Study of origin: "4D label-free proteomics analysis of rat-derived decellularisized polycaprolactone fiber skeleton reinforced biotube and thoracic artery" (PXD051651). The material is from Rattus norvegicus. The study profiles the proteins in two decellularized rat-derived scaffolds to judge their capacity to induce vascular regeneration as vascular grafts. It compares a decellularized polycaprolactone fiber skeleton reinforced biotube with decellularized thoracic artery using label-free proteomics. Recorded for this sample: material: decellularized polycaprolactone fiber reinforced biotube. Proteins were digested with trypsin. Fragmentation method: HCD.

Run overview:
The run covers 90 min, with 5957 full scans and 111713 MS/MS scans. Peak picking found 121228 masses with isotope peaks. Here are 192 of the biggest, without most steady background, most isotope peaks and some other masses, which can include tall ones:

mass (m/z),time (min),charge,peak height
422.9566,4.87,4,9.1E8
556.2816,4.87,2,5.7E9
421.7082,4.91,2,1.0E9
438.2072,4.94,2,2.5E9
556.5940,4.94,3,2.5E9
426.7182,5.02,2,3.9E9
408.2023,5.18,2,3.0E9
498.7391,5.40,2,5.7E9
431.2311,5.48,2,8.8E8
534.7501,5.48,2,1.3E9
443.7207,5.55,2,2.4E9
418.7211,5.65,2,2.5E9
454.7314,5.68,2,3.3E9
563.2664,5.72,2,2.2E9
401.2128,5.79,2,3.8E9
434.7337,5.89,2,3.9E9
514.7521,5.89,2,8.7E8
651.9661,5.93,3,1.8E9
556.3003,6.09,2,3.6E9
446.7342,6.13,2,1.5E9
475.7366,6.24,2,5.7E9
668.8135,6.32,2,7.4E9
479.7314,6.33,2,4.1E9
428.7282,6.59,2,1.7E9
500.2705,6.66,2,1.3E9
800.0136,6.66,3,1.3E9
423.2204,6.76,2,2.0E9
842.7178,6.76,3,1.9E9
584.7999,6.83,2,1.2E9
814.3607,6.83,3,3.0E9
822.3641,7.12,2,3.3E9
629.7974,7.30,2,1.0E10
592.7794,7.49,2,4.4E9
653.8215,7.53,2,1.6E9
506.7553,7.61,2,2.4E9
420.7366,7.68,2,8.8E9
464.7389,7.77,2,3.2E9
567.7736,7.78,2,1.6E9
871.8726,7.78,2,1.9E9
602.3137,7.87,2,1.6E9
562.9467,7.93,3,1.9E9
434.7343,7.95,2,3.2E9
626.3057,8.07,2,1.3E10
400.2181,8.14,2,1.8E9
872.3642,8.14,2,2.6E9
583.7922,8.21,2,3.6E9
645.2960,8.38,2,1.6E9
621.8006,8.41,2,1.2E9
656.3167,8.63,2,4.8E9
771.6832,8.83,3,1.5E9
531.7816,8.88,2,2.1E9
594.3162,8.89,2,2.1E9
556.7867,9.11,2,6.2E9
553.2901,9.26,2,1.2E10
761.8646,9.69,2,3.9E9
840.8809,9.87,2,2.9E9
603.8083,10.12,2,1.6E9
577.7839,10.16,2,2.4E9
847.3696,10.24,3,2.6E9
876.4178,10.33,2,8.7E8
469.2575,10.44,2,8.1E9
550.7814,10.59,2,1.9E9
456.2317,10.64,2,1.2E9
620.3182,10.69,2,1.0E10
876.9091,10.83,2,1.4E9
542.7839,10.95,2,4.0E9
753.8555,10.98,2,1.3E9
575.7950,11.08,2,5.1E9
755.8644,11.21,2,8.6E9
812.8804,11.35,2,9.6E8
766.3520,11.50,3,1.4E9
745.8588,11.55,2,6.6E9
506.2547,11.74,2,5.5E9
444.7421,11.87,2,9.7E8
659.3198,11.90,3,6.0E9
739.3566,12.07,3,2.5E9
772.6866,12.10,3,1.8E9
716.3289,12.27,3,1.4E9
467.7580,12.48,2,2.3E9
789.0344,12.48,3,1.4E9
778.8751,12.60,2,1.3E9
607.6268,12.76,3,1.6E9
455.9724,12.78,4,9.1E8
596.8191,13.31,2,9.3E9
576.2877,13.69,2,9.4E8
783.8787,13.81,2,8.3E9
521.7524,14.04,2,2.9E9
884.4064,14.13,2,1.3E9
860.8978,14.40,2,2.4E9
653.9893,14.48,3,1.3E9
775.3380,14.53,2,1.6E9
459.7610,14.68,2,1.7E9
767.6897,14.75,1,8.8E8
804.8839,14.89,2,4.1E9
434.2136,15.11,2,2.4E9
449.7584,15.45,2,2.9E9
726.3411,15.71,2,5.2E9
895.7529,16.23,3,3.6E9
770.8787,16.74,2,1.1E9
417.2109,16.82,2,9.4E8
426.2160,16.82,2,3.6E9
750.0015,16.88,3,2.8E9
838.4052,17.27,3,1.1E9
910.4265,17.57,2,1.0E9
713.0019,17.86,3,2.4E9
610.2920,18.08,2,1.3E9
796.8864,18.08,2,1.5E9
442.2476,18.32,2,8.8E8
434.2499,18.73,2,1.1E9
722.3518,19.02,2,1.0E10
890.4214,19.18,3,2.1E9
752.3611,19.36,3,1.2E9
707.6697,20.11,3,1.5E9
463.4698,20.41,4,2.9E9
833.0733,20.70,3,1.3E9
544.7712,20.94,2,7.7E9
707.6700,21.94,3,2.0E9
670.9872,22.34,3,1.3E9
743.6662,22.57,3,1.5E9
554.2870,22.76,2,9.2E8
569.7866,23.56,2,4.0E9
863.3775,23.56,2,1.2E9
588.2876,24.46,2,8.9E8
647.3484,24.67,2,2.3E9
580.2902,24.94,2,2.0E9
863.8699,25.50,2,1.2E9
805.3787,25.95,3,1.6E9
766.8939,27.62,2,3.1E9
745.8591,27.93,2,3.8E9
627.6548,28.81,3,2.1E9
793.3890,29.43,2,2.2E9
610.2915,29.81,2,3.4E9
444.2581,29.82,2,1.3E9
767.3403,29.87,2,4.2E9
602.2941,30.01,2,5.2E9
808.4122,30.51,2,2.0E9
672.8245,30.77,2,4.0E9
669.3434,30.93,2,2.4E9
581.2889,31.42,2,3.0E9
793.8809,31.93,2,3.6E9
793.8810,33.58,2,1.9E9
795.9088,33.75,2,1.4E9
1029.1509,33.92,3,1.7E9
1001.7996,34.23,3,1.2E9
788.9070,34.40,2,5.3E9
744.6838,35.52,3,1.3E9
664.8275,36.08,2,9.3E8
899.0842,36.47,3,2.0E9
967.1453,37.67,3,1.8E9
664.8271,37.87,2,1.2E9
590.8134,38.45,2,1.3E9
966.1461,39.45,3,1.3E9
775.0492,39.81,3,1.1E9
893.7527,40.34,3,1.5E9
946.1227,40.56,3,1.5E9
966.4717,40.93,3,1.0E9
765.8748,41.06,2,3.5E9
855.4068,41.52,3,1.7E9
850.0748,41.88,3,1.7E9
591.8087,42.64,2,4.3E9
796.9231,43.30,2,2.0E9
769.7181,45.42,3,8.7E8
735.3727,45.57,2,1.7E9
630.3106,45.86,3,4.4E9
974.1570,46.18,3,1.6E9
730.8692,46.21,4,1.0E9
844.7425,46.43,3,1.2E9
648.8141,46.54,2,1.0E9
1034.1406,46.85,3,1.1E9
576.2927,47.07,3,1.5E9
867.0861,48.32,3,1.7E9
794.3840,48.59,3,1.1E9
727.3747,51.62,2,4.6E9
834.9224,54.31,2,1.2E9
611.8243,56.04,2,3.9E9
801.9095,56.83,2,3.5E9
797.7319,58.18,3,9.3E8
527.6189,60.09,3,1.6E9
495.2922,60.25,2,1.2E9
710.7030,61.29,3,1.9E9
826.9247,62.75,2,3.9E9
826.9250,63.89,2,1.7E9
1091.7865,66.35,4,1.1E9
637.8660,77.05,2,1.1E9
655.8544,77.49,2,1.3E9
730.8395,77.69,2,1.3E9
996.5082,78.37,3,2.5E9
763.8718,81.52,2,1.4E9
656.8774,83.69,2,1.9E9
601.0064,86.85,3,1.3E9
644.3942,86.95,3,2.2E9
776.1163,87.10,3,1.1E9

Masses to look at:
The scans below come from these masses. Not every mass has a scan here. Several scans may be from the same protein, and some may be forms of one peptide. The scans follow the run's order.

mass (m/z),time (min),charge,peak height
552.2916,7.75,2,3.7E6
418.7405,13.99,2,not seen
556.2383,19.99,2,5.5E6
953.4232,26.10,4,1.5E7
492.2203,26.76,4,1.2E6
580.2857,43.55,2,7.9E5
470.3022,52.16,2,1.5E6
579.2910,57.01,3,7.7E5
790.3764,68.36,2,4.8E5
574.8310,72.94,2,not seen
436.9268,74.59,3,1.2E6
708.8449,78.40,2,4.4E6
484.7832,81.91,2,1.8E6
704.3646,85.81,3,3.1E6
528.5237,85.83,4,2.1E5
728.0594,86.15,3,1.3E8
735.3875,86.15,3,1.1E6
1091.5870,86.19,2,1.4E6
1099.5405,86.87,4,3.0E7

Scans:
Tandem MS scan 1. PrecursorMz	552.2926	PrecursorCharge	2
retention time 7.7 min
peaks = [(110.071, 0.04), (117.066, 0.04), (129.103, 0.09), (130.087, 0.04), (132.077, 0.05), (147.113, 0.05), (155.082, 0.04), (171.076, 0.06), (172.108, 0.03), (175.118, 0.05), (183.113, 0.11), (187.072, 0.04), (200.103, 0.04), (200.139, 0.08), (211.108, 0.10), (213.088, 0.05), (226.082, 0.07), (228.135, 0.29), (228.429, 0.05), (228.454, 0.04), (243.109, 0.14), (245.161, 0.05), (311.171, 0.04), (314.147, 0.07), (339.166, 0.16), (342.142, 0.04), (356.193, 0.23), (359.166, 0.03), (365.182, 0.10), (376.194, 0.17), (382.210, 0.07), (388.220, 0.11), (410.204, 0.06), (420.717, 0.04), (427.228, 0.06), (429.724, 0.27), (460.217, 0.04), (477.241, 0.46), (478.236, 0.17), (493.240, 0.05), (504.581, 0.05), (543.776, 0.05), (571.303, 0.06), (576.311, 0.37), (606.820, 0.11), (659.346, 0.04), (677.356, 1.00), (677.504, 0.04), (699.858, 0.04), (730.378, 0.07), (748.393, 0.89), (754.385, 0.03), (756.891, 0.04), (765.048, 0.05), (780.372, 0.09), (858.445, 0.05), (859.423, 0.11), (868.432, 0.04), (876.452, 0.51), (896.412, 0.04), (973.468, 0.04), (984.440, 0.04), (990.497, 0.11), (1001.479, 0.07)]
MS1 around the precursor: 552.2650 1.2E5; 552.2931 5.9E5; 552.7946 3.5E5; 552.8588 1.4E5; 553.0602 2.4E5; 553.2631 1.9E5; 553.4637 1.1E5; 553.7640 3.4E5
Assignments:
  175.12 y1+ +R
  376.19 y3+ +SN
  477.24 y4+ +T
  576.31 y5+ +V
  677.36 y6+ +T
  748.39 y7+ +A
  876.45 y8+ +Q
  990.50 y9+ +N
  228.14 b2+ +LN
  356.19 b3+ +Q
  427.23 b4+ +A
  359.17 y3-NH3+
  460.22 y4-NH3+
  659.35 y6-H2O+
  730.38 y7-H2O+
  858.45 y8-H2O+
  859.42 y8-NH3+
  429.72 y8-H2O++
  973.47 y9-NH3+
  211.11 b2-NH3+
  339.17 b3-NH3+
  410.20 b4-NH3+
  200.14 a2+
  543.78 precursor-NH3++
  172.11 internal QA-CO
  200.10 internal QA
  243.11 internal NQ
  314.15 internal NQA
Putative peptide: LNQATVTSNR
Assignment confidence: very high, 99%
Other possibilities: none close
Source protein: Cytochrome c oxidase subunit 2 (Mt-co2, P00406)

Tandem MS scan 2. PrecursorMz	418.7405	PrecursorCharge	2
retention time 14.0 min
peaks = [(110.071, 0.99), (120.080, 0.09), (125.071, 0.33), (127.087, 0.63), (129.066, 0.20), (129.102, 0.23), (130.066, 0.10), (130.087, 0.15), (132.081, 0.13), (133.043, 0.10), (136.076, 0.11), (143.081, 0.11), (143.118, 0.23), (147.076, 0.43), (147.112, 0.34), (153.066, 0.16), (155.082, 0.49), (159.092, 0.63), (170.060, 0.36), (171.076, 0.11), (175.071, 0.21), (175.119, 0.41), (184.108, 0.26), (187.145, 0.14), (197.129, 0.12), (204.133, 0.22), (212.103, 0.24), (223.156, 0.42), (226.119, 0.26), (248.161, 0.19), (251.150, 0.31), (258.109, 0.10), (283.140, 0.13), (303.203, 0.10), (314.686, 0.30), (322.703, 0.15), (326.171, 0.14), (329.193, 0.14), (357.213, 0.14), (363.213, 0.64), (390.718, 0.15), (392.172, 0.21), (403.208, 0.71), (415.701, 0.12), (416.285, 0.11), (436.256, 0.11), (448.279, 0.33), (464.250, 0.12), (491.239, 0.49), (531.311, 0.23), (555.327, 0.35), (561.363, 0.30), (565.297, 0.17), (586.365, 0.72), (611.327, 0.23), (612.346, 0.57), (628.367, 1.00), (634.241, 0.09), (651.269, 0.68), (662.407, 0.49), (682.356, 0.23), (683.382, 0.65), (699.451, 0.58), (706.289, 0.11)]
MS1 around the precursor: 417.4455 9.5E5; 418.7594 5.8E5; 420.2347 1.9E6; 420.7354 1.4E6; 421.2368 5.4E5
Assignments:
  147.11 y1+ +K
  248.16 y2+ +T
  448.28 y4+ +SL
  561.36 y5+ +L
  662.41 y6+ +T
  175.07 b2+ +SS
  129.10 y1-H2O+
  130.09 y1-NH3+
  322.70 y6-H2O++
  258.11 b3-H2O+
  147.08 a2+
Putative peptide: SSTLSLTK
Assignment confidence: high, 85%
Other possibilities: none close
Source protein: Ig kappa chain C region, B allele (P01835)

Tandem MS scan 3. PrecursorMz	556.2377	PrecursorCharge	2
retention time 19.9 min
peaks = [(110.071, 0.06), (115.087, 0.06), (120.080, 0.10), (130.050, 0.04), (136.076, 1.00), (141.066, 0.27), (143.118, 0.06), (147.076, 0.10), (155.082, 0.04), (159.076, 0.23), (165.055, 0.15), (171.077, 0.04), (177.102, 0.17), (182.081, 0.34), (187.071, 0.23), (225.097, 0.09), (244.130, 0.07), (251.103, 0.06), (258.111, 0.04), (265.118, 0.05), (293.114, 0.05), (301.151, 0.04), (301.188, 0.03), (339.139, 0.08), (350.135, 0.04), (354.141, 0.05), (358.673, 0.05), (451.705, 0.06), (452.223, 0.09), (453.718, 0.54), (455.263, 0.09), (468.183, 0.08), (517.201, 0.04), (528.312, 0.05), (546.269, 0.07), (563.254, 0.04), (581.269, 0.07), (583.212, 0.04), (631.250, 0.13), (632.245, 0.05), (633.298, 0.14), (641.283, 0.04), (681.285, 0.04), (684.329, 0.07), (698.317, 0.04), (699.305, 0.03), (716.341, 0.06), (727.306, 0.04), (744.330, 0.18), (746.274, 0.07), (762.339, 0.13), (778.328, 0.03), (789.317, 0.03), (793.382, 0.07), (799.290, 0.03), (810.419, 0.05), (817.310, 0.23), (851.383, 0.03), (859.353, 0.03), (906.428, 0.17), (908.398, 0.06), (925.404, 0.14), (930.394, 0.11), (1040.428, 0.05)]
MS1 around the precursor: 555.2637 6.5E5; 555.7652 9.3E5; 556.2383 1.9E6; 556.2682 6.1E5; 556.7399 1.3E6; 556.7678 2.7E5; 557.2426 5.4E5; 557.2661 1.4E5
Assignments:
  182.08 y1+ +Y
  546.27 y4+ +HNL
  633.30 y5+ +S
  762.34 y6+ +E
  925.40 y7+ +Y
  1040.43 y8+ +D
  187.07 b2+ +AD
  350.14 b3+ +Y
  817.31 b7+
  930.39 b8+ +L
  744.33 y6-H2O+
  159.08 a2+
  789.32 a7+
  225.10 internal SH
  265.12 internal YE-CO
  293.11 internal YE
  339.14 internal SHN
  354.14 internal ESH
  452.22 internal SHNL
  468.18 internal ESHN
  517.20 internal YESH
  110.07 immonium H
  136.08 immonium Y
Putative peptide: ADYESHNLY
Assignment confidence: very high, 99%
Other possibilities: none close
Source protein: Ig kappa chain C region, B allele (P01835)

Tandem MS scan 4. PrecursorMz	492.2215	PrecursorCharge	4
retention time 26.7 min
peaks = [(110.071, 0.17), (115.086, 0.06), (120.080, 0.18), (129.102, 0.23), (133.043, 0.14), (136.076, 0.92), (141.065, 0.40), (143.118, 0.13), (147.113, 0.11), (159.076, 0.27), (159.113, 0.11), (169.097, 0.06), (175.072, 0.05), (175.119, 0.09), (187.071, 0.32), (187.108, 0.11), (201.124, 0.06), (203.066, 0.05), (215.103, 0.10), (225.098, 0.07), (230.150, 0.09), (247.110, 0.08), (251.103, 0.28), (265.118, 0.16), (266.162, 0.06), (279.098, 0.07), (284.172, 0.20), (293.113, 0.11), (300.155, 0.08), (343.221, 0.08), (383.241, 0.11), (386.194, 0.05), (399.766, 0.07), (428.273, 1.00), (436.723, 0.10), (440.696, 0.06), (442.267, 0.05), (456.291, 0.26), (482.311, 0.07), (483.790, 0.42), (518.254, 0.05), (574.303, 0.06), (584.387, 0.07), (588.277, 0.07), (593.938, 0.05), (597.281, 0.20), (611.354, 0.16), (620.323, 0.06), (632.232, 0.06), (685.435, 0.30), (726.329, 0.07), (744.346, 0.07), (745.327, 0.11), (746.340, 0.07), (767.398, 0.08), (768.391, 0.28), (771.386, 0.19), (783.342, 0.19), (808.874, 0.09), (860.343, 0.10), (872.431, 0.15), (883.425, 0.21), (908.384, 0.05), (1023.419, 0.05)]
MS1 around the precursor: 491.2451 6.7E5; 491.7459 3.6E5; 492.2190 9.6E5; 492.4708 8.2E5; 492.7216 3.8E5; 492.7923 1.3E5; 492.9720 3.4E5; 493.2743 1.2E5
Assignments:
  147.11 y1+ +K
  284.17 y2+ +H
  383.24 y3+ +V
  482.31 y4+ +V
  611.35 y5+ +E
  771.39 y6+ +C(cam)
  386.19 y6++
  872.43 y7+ +T
  436.72 y7++
  518.25 y8++ +Y
  744.35 y12++
  808.87 y13++ +E
  593.94 y14+++ +Y
  187.07 b2+ +AD
  129.10 y1-H2O+
  266.16 y2-H2O+
  159.08 a2+
  110.07 immonium H
  133.04 immonium C(cam)
  136.08 immonium Y
Putative peptide: ADYESHN(deam)LYTC(cam)EVVHK
Assignment confidence: high, 95%
Other possibilities: none close
Source protein: Ig kappa chain C region, B allele (P01835)

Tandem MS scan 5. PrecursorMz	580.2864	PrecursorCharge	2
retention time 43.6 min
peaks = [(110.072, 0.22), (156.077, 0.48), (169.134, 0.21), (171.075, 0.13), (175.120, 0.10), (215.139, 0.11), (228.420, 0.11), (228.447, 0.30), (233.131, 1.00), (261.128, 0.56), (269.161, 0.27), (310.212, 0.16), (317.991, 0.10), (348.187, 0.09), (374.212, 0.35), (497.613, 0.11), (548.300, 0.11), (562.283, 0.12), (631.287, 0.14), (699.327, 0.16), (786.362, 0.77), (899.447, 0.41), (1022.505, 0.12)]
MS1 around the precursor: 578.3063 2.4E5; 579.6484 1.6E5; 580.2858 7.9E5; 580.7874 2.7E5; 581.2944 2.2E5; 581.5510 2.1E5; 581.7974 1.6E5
Assignments:
  156.08 y1+ +H
  269.16 y2+ +L
  699.33 y6+
  786.36 y7+ +S
  899.45 y8+ +I
  261.13 b2+ +M(ox)L
  374.21 b3+ +I
  310.21 b3-CH4SO+
  233.13 a2+
  110.07 immonium H
Putative peptide: M(ox)LISSEDVLH
Assignment confidence: very high, 99%
Other possibilities: none close
Source protein: Cytochrome c oxidase subunit 2 (Mt-co2, P00406)

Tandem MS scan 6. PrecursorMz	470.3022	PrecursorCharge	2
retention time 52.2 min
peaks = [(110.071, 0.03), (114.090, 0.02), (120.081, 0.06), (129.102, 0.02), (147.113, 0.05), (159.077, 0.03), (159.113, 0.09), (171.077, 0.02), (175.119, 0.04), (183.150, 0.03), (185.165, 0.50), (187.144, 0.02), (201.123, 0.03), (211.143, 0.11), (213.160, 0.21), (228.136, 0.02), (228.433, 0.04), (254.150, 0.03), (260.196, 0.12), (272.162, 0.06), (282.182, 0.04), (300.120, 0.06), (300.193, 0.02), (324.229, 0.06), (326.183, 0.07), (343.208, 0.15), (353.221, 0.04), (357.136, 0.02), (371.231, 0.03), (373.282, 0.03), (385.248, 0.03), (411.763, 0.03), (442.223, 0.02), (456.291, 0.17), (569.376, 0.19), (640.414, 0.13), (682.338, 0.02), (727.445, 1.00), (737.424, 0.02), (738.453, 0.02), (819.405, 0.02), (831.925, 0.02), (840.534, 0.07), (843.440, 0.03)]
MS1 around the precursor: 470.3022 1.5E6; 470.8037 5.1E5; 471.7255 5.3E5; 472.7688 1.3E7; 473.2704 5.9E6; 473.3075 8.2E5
Assignments:
  175.12 y1+ +R
  343.21 y3+ +PA
  456.29 y4+ +L
  569.38 y5+ +L
  640.41 y6+ +A
  727.45 y7+ +S
  840.53 y8+ +L
  213.16 b2+ +VL
  300.19 b3+ +S
  371.23 b4+ +A
  326.18 y3-NH3+
  411.76 y8-H2O++
  282.18 b3-H2O+
  353.22 b4-H2O+
  185.17 a2+
  159.08 internal SA
  183.15 internal LP-CO
  201.12 internal LS
  211.14 internal LP
  254.15 internal LSA-H2O
  272.16 internal LSA
  324.23 internal LLP
Putative peptide: VLSALLPAR
Assignment confidence: very high, 99%
Other possibilities: none close
Source protein: 1-acylglycerol-3-phosphate O-acyltransferase 5 (Agpat5, A0ABK0M2Y8)

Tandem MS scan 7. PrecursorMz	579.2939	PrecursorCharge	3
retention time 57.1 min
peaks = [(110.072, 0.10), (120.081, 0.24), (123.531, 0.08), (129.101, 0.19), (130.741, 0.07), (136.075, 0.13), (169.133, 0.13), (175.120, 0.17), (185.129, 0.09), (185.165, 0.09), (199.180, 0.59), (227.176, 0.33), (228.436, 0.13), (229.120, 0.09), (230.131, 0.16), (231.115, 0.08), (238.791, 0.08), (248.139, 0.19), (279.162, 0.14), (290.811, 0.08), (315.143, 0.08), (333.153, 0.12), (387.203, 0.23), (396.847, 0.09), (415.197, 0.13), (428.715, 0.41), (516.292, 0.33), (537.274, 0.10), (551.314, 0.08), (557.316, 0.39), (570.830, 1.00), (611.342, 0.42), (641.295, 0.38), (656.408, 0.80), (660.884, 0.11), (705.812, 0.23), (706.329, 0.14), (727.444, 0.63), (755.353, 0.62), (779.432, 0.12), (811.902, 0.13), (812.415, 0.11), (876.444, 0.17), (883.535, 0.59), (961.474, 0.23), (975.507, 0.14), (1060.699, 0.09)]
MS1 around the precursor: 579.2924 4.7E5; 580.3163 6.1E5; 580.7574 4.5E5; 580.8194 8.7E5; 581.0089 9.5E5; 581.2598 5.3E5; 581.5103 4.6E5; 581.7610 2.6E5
Assignments:
  175.12 y1+ +R
  557.32 y4+ +PER
  279.16 y4++
  428.72 y7++ +SPD
  641.30 y10++ +FYD
  705.81 y11++ +E
  755.35 y12++ +V
  811.90 y13++ +L
  227.18 b2+ +LL
  199.18 a2+
  120.08 immonium F
  136.08 immonium Y
Putative peptide: LLVEFYDSPDPERR
Assignment confidence: very high, 99%
Other possibilities: none close
Source protein: 1-acylglycerol-3-phosphate O-acyltransferase 5 (Agpat5, A0ABK0M2Y8)
Probable second peptide in the scan: QFGVAPLTVAR, charge 2, m/z 579.83; its peaks: b3+ 333.15, y6+ 656.41, y7+ 727.44, y9+ 883.54

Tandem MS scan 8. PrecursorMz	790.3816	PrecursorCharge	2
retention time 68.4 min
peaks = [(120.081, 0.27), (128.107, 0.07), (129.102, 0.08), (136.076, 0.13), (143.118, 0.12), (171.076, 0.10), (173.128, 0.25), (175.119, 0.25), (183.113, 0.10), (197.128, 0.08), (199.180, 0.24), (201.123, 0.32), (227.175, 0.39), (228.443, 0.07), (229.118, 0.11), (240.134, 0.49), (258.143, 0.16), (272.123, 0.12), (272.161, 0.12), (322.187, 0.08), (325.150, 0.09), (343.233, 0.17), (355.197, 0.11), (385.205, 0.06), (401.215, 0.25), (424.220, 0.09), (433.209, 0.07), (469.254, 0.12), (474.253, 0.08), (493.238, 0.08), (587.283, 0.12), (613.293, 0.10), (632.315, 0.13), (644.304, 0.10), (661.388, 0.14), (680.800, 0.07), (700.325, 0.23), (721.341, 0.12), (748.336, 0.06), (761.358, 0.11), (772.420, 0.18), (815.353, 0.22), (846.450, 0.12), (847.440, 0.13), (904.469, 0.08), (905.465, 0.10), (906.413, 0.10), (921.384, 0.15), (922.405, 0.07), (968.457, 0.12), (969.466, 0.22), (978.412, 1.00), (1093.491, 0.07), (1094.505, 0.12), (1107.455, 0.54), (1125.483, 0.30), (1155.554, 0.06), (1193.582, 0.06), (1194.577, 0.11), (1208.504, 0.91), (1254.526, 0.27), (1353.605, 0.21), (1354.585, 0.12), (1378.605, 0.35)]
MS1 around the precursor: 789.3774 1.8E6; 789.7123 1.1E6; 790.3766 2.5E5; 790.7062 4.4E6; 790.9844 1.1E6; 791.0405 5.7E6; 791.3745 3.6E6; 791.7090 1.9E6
Relative to scan 7, this peptide measures about 156.11 Da lighter. Shared peaks include that scan's b2+ and y1+. Shifted by that mass: scan 7's y4+ to 401.22 (y3+ here).
Assignments:
  175.12 y1+ +R
  401.22 y3+ +PE
  613.29 y5+ +PD
  700.33 y6+ +S
  815.35 y7+ +D
  978.41 y8+ +Y
  1125.48 y9+ +F
  1254.53 y10+ +E
  1353.61 y11+ +V
  227.18 b2+ +LL
  199.18 a2+
  120.08 immonium F
  136.08 immonium Y
Putative peptide: LLVEFYDSPDPER
Assignment confidence: very high, 99%
Other possibilities: none close
Source protein: 1-acylglycerol-3-phosphate O-acyltransferase 5 (Agpat5, A0ABK0M2Y8)
Probable second peptide in the scan: VTGLTEGC(cam)EYFFR, charge 2, m/z 789.86; its peaks: b2+ 201.12, b3+ 258.14, y2+ 322.19, y3+ 469.25, y4+ 632.32, y5+ 761.36, y8+ 1107.46, y9+ 1208.50, y11+ 1378.61

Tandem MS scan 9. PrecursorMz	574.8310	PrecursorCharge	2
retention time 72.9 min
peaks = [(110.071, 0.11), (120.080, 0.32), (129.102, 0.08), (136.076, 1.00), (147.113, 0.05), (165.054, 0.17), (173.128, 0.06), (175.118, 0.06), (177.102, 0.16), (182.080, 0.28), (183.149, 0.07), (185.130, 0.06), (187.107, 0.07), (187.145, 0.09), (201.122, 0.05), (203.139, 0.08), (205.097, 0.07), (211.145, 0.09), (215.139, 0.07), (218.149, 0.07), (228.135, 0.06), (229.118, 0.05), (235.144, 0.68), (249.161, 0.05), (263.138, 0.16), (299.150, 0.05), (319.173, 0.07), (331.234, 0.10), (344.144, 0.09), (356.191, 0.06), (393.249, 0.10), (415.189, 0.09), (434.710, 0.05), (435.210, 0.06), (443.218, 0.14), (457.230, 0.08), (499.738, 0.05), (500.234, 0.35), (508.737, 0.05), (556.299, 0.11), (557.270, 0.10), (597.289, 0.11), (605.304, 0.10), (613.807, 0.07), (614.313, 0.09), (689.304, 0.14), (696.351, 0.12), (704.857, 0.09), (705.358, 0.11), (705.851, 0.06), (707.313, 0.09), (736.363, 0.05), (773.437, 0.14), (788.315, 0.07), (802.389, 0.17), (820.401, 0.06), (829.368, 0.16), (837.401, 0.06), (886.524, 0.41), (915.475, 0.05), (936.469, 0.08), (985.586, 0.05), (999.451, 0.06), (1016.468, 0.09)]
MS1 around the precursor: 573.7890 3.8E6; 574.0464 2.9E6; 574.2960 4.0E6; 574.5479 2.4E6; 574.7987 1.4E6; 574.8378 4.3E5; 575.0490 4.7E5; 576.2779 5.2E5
Assignments:
  147.11 y1+ +K
  218.15 y2+ +A
  331.23 y3+ +I
  773.44 y7+
  886.52 y8+ +L
  985.59 y9+ +V
  263.14 b2+ +YV
  129.10 y1-H2O+
  201.12 y2-NH3+
  235.14 a2+
  344.14 internal LDD
  457.23 internal LDDL
  136.08 immonium Y
Putative peptide: YVLDDLVIAK
Assignment confidence: very high, 99%
Other possibilities: none close
Source protein: Exocyst complex component 3 (Exoc3, Q62825)

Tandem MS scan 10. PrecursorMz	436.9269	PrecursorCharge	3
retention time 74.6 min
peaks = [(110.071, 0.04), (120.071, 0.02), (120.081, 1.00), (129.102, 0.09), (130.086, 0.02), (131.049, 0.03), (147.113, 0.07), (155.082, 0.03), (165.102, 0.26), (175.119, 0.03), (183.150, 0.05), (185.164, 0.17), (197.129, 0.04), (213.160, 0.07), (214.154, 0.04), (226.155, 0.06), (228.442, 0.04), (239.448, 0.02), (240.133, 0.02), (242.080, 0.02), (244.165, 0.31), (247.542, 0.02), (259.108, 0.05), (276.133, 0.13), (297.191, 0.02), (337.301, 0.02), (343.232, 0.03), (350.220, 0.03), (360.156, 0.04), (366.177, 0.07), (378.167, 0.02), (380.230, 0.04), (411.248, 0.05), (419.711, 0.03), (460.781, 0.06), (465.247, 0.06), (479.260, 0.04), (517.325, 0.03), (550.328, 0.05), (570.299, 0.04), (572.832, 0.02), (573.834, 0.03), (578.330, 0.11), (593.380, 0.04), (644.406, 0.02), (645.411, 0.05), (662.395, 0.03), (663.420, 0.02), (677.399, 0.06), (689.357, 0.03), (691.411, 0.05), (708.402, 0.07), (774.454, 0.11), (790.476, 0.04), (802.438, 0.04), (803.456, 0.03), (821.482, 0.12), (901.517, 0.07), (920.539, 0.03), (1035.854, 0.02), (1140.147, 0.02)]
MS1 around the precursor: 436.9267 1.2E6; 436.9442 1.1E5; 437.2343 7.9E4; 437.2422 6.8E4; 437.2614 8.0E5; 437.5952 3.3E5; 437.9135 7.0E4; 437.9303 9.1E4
Assignments:
  147.11 y1+ +K
  244.17 y2+ +P
  343.23 y3+ +V
  593.38 y5+ +HL
  297.19 y5++
  708.40 y6+ +D
  821.48 y7+ +I
  411.25 y7++
  460.78 y8++ +V
  517.33 y9++ +L
  276.13 b2+ +FQ
  129.10 y1-H2O+
  130.09 y1-NH3+
  226.16 y2-H2O+
  259.11 b2-NH3+
  572.83 b10-H2O++
  185.16 internal LV-CO
  197.13 internal VP
  213.16 internal LV
  350.22 internal HLV
  366.18 internal IDH
  465.25 internal VIDH
  479.26 internal IDHL
  110.07 immonium H
  120.08 immonium F
Putative peptide: FQLVIDHLVPK
Assignment confidence: very high, 99%
Other possibilities: none close
Source protein: HEAT repeat-containing protein 1 (Heatr1, M0R3U0)

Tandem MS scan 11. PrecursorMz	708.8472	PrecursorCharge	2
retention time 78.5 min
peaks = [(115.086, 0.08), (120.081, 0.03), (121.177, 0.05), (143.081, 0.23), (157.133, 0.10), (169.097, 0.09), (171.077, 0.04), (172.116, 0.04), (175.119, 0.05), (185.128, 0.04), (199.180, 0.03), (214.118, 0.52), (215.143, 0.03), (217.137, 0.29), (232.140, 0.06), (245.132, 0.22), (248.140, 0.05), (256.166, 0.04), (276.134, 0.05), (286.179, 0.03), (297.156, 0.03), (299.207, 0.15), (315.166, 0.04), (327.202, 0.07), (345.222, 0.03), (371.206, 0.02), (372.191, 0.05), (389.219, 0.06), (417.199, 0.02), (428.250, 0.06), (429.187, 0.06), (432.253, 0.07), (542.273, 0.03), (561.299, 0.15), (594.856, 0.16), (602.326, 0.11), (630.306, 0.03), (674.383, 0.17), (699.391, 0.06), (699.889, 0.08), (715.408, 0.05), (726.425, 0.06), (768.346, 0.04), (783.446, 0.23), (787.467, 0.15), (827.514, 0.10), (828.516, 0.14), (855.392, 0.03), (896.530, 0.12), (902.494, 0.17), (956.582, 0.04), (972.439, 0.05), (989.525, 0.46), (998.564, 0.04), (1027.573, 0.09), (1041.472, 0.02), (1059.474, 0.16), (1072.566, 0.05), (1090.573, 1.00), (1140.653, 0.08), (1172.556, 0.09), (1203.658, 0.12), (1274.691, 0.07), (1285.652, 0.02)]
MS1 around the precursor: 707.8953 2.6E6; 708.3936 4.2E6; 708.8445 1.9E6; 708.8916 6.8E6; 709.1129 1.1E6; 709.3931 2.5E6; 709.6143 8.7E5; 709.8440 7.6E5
Assignments:
  429.19 y3+ +HSW
  542.27 y4+ +L
  972.44 y8+
  1059.47 y9+ +S
  1172.56 y10+ +I
  1285.65 y11+ +L
  245.13 b2+ +ML
  1041.47 y9-H2O+
  217.14 a2+
Putative peptide: MLISSEDVLHSW
Assignment confidence: high, 85%
Other possibilities: none close
Source protein: Cytochrome c oxidase subunit 2 (Mt-co2, P00406)

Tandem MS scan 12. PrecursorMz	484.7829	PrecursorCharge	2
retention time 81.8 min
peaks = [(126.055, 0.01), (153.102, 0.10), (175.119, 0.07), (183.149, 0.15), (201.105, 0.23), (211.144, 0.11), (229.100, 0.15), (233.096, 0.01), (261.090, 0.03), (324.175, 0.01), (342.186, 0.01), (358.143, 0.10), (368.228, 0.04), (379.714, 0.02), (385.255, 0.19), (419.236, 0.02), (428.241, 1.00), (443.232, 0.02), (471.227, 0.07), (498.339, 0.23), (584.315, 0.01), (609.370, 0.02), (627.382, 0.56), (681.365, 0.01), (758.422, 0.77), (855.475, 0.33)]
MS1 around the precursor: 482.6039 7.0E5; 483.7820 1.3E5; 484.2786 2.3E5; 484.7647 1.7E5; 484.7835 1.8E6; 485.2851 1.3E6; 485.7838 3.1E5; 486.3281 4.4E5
Assignments:
  175.12 y1+ +R
  385.26 y3+ +PI
  498.34 y4+ +L
  627.38 y5+ +E
  758.42 y6+ +M
  379.71 y6++
  855.48 y7+ +P
  428.24 y7++
  211.14 b2+ +LP
  342.19 b3+ +M
  471.23 b4+ +E
  584.32 b5+ +L
  681.37 b6+ +P
  368.23 y3-NH3+
  609.37 y5-H2O+
  419.24 y7-H2O++
  324.18 b3-H2O+
  183.15 a2+
  443.23 a4+
  201.11 internal PM-CO
  229.10 internal PM
  233.10 internal ME-CO
  261.09 internal ME
  358.14 internal PME
Putative peptide: LPMELPIR
Assignment confidence: very high, 99%
Other possibilities: none close
Source protein: Cytochrome c oxidase subunit 2 (Mt-co2, P00406)

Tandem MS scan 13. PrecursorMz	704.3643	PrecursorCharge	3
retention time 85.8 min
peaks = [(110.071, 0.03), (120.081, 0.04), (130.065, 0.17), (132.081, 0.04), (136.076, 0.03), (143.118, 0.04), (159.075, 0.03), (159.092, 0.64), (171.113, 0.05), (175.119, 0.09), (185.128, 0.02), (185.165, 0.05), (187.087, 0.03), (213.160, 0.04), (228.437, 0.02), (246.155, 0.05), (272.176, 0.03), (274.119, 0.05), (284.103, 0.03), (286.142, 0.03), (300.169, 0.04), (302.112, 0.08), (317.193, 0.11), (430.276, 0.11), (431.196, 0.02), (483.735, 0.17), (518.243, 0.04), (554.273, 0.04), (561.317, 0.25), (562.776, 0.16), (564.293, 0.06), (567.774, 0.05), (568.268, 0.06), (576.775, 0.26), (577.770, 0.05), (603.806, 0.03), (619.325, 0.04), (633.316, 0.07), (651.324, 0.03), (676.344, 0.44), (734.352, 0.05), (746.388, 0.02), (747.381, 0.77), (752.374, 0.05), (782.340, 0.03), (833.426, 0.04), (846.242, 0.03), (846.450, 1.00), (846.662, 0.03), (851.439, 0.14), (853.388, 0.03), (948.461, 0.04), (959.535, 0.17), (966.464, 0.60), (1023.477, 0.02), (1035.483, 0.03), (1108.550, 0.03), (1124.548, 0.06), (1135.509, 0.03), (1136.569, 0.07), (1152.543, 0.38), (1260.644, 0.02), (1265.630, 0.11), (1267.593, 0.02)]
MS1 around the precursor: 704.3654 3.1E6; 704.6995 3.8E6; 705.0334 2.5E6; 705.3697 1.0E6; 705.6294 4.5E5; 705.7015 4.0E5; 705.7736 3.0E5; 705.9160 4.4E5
Assignments:
  175.12 y1+ +R
  246.16 y2+ +A
  317.19 y3+ +A
  430.28 y4+ +L
  561.32 y5+ +M
  676.34 y6+ +D
  747.38 y7+ +A
  846.45 y8+ +V
  959.54 y9+ +I
  1260.64 y11+ +DW
  185.13 b2+ +LA
  564.29 b5+ +NHQ
  651.32 b6+ +S
  752.37 b7+ +T
  851.44 b8+ +V
  966.46 b9+ +D
  483.74 b9++
  1152.54 b10+ +W
  576.78 b10++
  1265.63 b11+ +I
  633.32 b11++
  300.17 y3-NH3+
  734.35 b7-H2O+
  833.43 b8-H2O+
  948.46 b9-H2O+
  1135.51 b10-NH3+
  567.77 b10-H2O++
  1124.55 a10+
  143.12 internal VA-CO
  171.11 internal VA
  185.17 internal IV-CO
  213.16 internal IV
  274.12 internal DW-CO
  286.14 internal VAD
  302.11 internal DW
  431.20 internal ADML
  110.07 immonium H
  159.09 immonium W
Putative peptide: LANHQSTVDWIVADMLAAR
Assignment confidence: very high, 99%
Other possibilities: none close
Source protein: 1-acylglycerol-3-phosphate O-acyltransferase 5 (Agpat5, A0ABK0M2Y8)

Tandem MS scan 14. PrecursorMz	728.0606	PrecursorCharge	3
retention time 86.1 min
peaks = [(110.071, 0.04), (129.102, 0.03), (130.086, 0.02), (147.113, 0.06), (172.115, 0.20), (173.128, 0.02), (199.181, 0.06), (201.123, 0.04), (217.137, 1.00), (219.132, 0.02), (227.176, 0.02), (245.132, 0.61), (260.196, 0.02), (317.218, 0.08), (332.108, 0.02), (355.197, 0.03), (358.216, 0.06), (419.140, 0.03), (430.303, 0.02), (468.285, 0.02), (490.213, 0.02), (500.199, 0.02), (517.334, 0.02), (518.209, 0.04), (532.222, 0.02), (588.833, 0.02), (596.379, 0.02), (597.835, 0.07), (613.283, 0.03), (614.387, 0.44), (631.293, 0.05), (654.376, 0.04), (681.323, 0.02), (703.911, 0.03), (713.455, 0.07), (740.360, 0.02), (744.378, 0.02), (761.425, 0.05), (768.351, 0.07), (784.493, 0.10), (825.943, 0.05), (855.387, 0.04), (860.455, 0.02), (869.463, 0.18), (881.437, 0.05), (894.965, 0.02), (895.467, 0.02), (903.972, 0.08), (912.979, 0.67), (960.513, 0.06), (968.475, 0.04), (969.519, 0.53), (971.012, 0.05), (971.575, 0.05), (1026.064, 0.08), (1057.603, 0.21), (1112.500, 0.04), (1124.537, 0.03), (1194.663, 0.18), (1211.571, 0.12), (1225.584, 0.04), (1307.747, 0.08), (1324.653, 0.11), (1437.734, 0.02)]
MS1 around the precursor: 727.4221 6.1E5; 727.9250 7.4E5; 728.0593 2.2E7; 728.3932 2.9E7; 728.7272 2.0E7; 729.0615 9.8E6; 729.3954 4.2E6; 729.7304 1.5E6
Relative to scan 11, the neutral mass is about 765.48 Da heavier. The peaks in common include scan 11's b2+. Moved by the same mass: that scan's y3+ to 1194.66 (y11+ here), y4+ to 1307.75 (y12+ here).
Assignments:
  147.11 y1+ +K
  260.20 y2+ +L
  317.22 y3+ +G
  430.30 y4+ +L
  517.33 y5+ +S
  614.39 y6+ +P
  713.46 y7+ +V
  784.49 y8+ +A
  1057.60 y10+ +SW
  1194.66 y11+ +H
  597.84 y11++
  1307.75 y12+ +L
  654.38 y12++
  703.91 y13++ +V
  761.43 y14++ +D
  825.94 y15++ +E
  869.46 y16++ +S
  912.98 y17++ +S
  969.52 y18++ +I
  1026.06 y19++ +L
  245.13 b2+ +ML
  358.22 b3+ +I
  129.10 y1-H2O+
  130.09 y1-NH3+
  596.38 y6-H2O+
  588.83 y11-H2O++
  860.46 y16-H2O++
  903.97 y17-H2O++
  960.51 y18-H2O++
  217.14 a2+
  173.13 internal IS-CO
  199.18 internal LI-CO
  201.12 internal IS
  227.18 internal LI
  332.11 internal SED
  355.20 internal AVPS
  419.14 internal SSED
  468.29 internal PSLGL
  110.07 immonium H
Putative peptide: MLISSEDVLHSWAVPSLGLK
Assignment confidence: very high, 99%
Other possibilities: none close
Source protein: Cytochrome c oxidase subunit 2 (Mt-co2, P00406)

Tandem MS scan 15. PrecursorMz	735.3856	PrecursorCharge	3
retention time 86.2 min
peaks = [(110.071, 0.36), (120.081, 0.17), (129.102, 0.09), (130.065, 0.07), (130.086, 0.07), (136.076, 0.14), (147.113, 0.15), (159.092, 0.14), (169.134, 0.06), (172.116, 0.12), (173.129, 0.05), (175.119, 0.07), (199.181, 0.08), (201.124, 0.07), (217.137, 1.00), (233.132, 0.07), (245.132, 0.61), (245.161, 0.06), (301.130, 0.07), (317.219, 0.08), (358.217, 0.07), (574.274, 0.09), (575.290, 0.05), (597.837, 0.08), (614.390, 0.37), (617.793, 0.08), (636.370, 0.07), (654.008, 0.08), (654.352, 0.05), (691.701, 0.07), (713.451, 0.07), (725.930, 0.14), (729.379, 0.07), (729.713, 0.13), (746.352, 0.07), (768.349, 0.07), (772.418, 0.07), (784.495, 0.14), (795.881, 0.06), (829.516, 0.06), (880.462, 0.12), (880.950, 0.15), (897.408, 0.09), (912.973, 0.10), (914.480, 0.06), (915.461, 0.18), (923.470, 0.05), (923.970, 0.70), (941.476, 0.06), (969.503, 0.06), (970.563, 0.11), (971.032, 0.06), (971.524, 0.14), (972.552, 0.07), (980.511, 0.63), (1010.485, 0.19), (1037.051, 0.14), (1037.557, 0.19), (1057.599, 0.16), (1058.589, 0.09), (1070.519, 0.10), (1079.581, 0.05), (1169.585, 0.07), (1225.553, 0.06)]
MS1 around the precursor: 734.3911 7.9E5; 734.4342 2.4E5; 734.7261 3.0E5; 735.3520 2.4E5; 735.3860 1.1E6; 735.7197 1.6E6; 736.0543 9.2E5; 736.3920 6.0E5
Compared with scan 14, this peptide measures about 21.97 Da heavier. Recurring here: that scan's b3+, y1+, y3+, y6+, y7+, y8+, y10+ and y11++. Moved by the same mass, divided by the ion's charge: that scan's y14++ to 772.42, y16++ to 880.46, y17++ to 923.97, y18++ to 980.51, y19++ to 1037.05.
Assignments:
  147.11 y1+ +K
  317.22 y3+ +GL
  614.39 y6+ +PSL
  713.45 y7+ +V
  784.50 y8+ +A
  970.56 y9+ +W
  1057.60 y10+ +S
  597.84 y11++ +H
  772.42 y14++ +D(na)VL
  880.46 y16++ +SE
  923.97 y17++ +S
  980.51 y18++ +I
  654.01 y18+++
  1037.05 y19++ +L
  691.70 y19+++
  245.13 b2+ +ML
  358.22 b3+ +I
  897.41 b8+
  1010.49 b9+ +L
  574.27 b10++ +H
  617.79 b11++ +S
  746.35 b13++ +WA
  795.88 b14++ +V
  129.10 y1-H2O+
  130.09 y1-NH3+
  915.46 y17-NH3++
  217.14 a2+
  729.38 precursor-H2O+++
  729.71 precursor-NH3+++
  173.13 internal IS-CO
  201.12 internal IS
  110.07 immonium H
  159.09 immonium W
  1037.56 y19++ isotope
Putative peptide: MLISSEDVLHSWAVPSLGLK with a sodium ion in place of a proton (+21.982 Da) (unlocalised)
Assignment confidence: high, 90%
Other possibilities: none close
Source protein: Cytochrome c oxidase subunit 2 (Mt-co2, P00406)

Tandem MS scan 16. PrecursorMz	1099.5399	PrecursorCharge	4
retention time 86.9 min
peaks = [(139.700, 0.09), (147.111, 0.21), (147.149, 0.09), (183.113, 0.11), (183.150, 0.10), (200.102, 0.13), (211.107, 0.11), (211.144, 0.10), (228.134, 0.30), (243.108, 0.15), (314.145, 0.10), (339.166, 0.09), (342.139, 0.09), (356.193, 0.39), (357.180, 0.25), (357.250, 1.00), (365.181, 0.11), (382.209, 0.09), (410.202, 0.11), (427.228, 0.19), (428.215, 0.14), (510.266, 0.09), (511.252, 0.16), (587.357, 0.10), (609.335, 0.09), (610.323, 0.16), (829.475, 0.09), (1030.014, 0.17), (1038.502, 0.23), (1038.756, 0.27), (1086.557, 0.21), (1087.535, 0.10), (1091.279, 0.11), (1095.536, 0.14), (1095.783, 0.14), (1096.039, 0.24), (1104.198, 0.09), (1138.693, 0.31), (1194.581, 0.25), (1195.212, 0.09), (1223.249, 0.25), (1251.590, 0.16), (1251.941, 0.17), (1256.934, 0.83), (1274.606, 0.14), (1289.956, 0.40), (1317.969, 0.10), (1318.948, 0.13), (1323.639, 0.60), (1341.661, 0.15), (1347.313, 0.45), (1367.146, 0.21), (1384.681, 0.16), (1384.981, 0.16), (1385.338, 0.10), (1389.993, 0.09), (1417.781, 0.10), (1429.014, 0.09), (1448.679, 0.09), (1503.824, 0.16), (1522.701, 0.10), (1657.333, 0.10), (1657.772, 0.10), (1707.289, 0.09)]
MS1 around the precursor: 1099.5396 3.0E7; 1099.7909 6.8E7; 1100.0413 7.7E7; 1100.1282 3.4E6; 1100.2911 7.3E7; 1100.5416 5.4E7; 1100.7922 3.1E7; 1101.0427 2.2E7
Compared with scan 1, this peptide measures about 3291.56 Da heavier. Shared peaks include scan 1's b2+, b3+ and b4+.
Assignments:
  147.11 y1+ +K
  357.25 y3+ +PL
  587.36 y5+ +MV
  829.48 y7+ +LE
  1138.69 y10+ +PIV
  1503.82 y13+ +SFM
  1030.01 y18++
  1086.56 y19++ +I
  1194.58 y21++ +SE
  1274.61 y22++ +C(cam)
  1367.15 y24++ +GQ
  1448.68 y25++ +Y
  1104.20 y29+++
  1223.25 y32+++ +SNR
  1256.93 y33+++ +T
  1289.96 y34+++ +V
  1323.64 y35+++ +T
  1347.31 y36+++ +A
  1389.99 y37+++ +Q
  228.13 b2+ +LN
  356.19 b3+ +Q
  427.23 b4+ +A
  211.11 b2-NH3+
  339.17 b3-NH3+
  410.20 b4-NH3+
  510.27 b5-H2O+
  511.25 b5-NH3+
  609.34 b6-H2O+
  610.32 b6-NH3+
  183.15 internal PI-CO
  200.10 internal QA
  211.14 internal PI
  243.11 internal NQ
  314.15 internal NQA
Putative peptide: LNQATVTSNRPGLFYGQC(cam)SEIC(cam)GSNHSFMPIVLEMVPLK
Assignment confidence: very high, 99%
Other possibilities: none close
Source protein: Cytochrome c oxidase subunit 2 (Mt-co2, P00406)

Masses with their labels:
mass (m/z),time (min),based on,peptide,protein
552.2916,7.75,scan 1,LNQATVTSNR,Mt-co2
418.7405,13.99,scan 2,SSTLSLTK,"Ig kappa chain C region, B allele (P01835)"
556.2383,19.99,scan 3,ADYESHNLY,"Ig kappa chain C region, B allele (P01835)"
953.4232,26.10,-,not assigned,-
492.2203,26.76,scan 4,ADYESHN(deam)LYTC(cam)EVVHK,"Ig kappa chain C region, B allele (P01835)"
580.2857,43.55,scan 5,M(ox)LISSEDVLH,Mt-co2
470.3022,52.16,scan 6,VLSALLPAR,Agpat5
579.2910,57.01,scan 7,LLVEFYDSPDPERR,Agpat5
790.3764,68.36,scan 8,LLVEFYDSPDPER,Agpat5
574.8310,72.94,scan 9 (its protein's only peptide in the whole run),YVLDDLVIAK,Exoc3 (rests on one peptide)
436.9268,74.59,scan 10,FQLVIDHLVPK,Heatr1
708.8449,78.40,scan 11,MLISSEDVLHSW,Mt-co2
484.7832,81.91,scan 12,LPMELPIR,Mt-co2
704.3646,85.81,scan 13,LANHQSTVDWIVADMLAAR,Agpat5
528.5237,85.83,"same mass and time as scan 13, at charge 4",LANHQSTVDWIVADMLAAR,Agpat5
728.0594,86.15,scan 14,MLISSEDVLHSWAVPSLGLK,Mt-co2
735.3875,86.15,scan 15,"MLISSEDVLHSWAVPSLGLK plus a sodium ion in place of a proton (+21.982 Da), site not determined",Mt-co2
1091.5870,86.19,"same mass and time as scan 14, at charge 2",MLISSEDVLHSWAVPSLGLK,Mt-co2
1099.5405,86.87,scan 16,LNQATVTSNRPGLFYGQC(cam)SEIC(cam)GSNHSFMPIVLEMVPLK,Mt-co2

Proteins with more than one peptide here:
- Scans 1, 5, 11, 12, 14, 15 and 16: 6 peptides of Cytochrome c oxidase subunit 2 (Mt-co2, P00406). These scans cover residues 144-171 and 179-217 of its 227 residues.
- Scans 2, 3 and 4: 3 peptides of Ig kappa chain C region, B allele (P01835). These scans cover residues 68-91 of its 106 residues.
- Scans 6, 7, 8 and 13: 4 peptides of 1-acylglycerol-3-phosphate O-acyltransferase 5 (Agpat5, A0ABK0M2Y8). These scans cover residues 37-45, 90-108 and 292-305 of its 365 residues.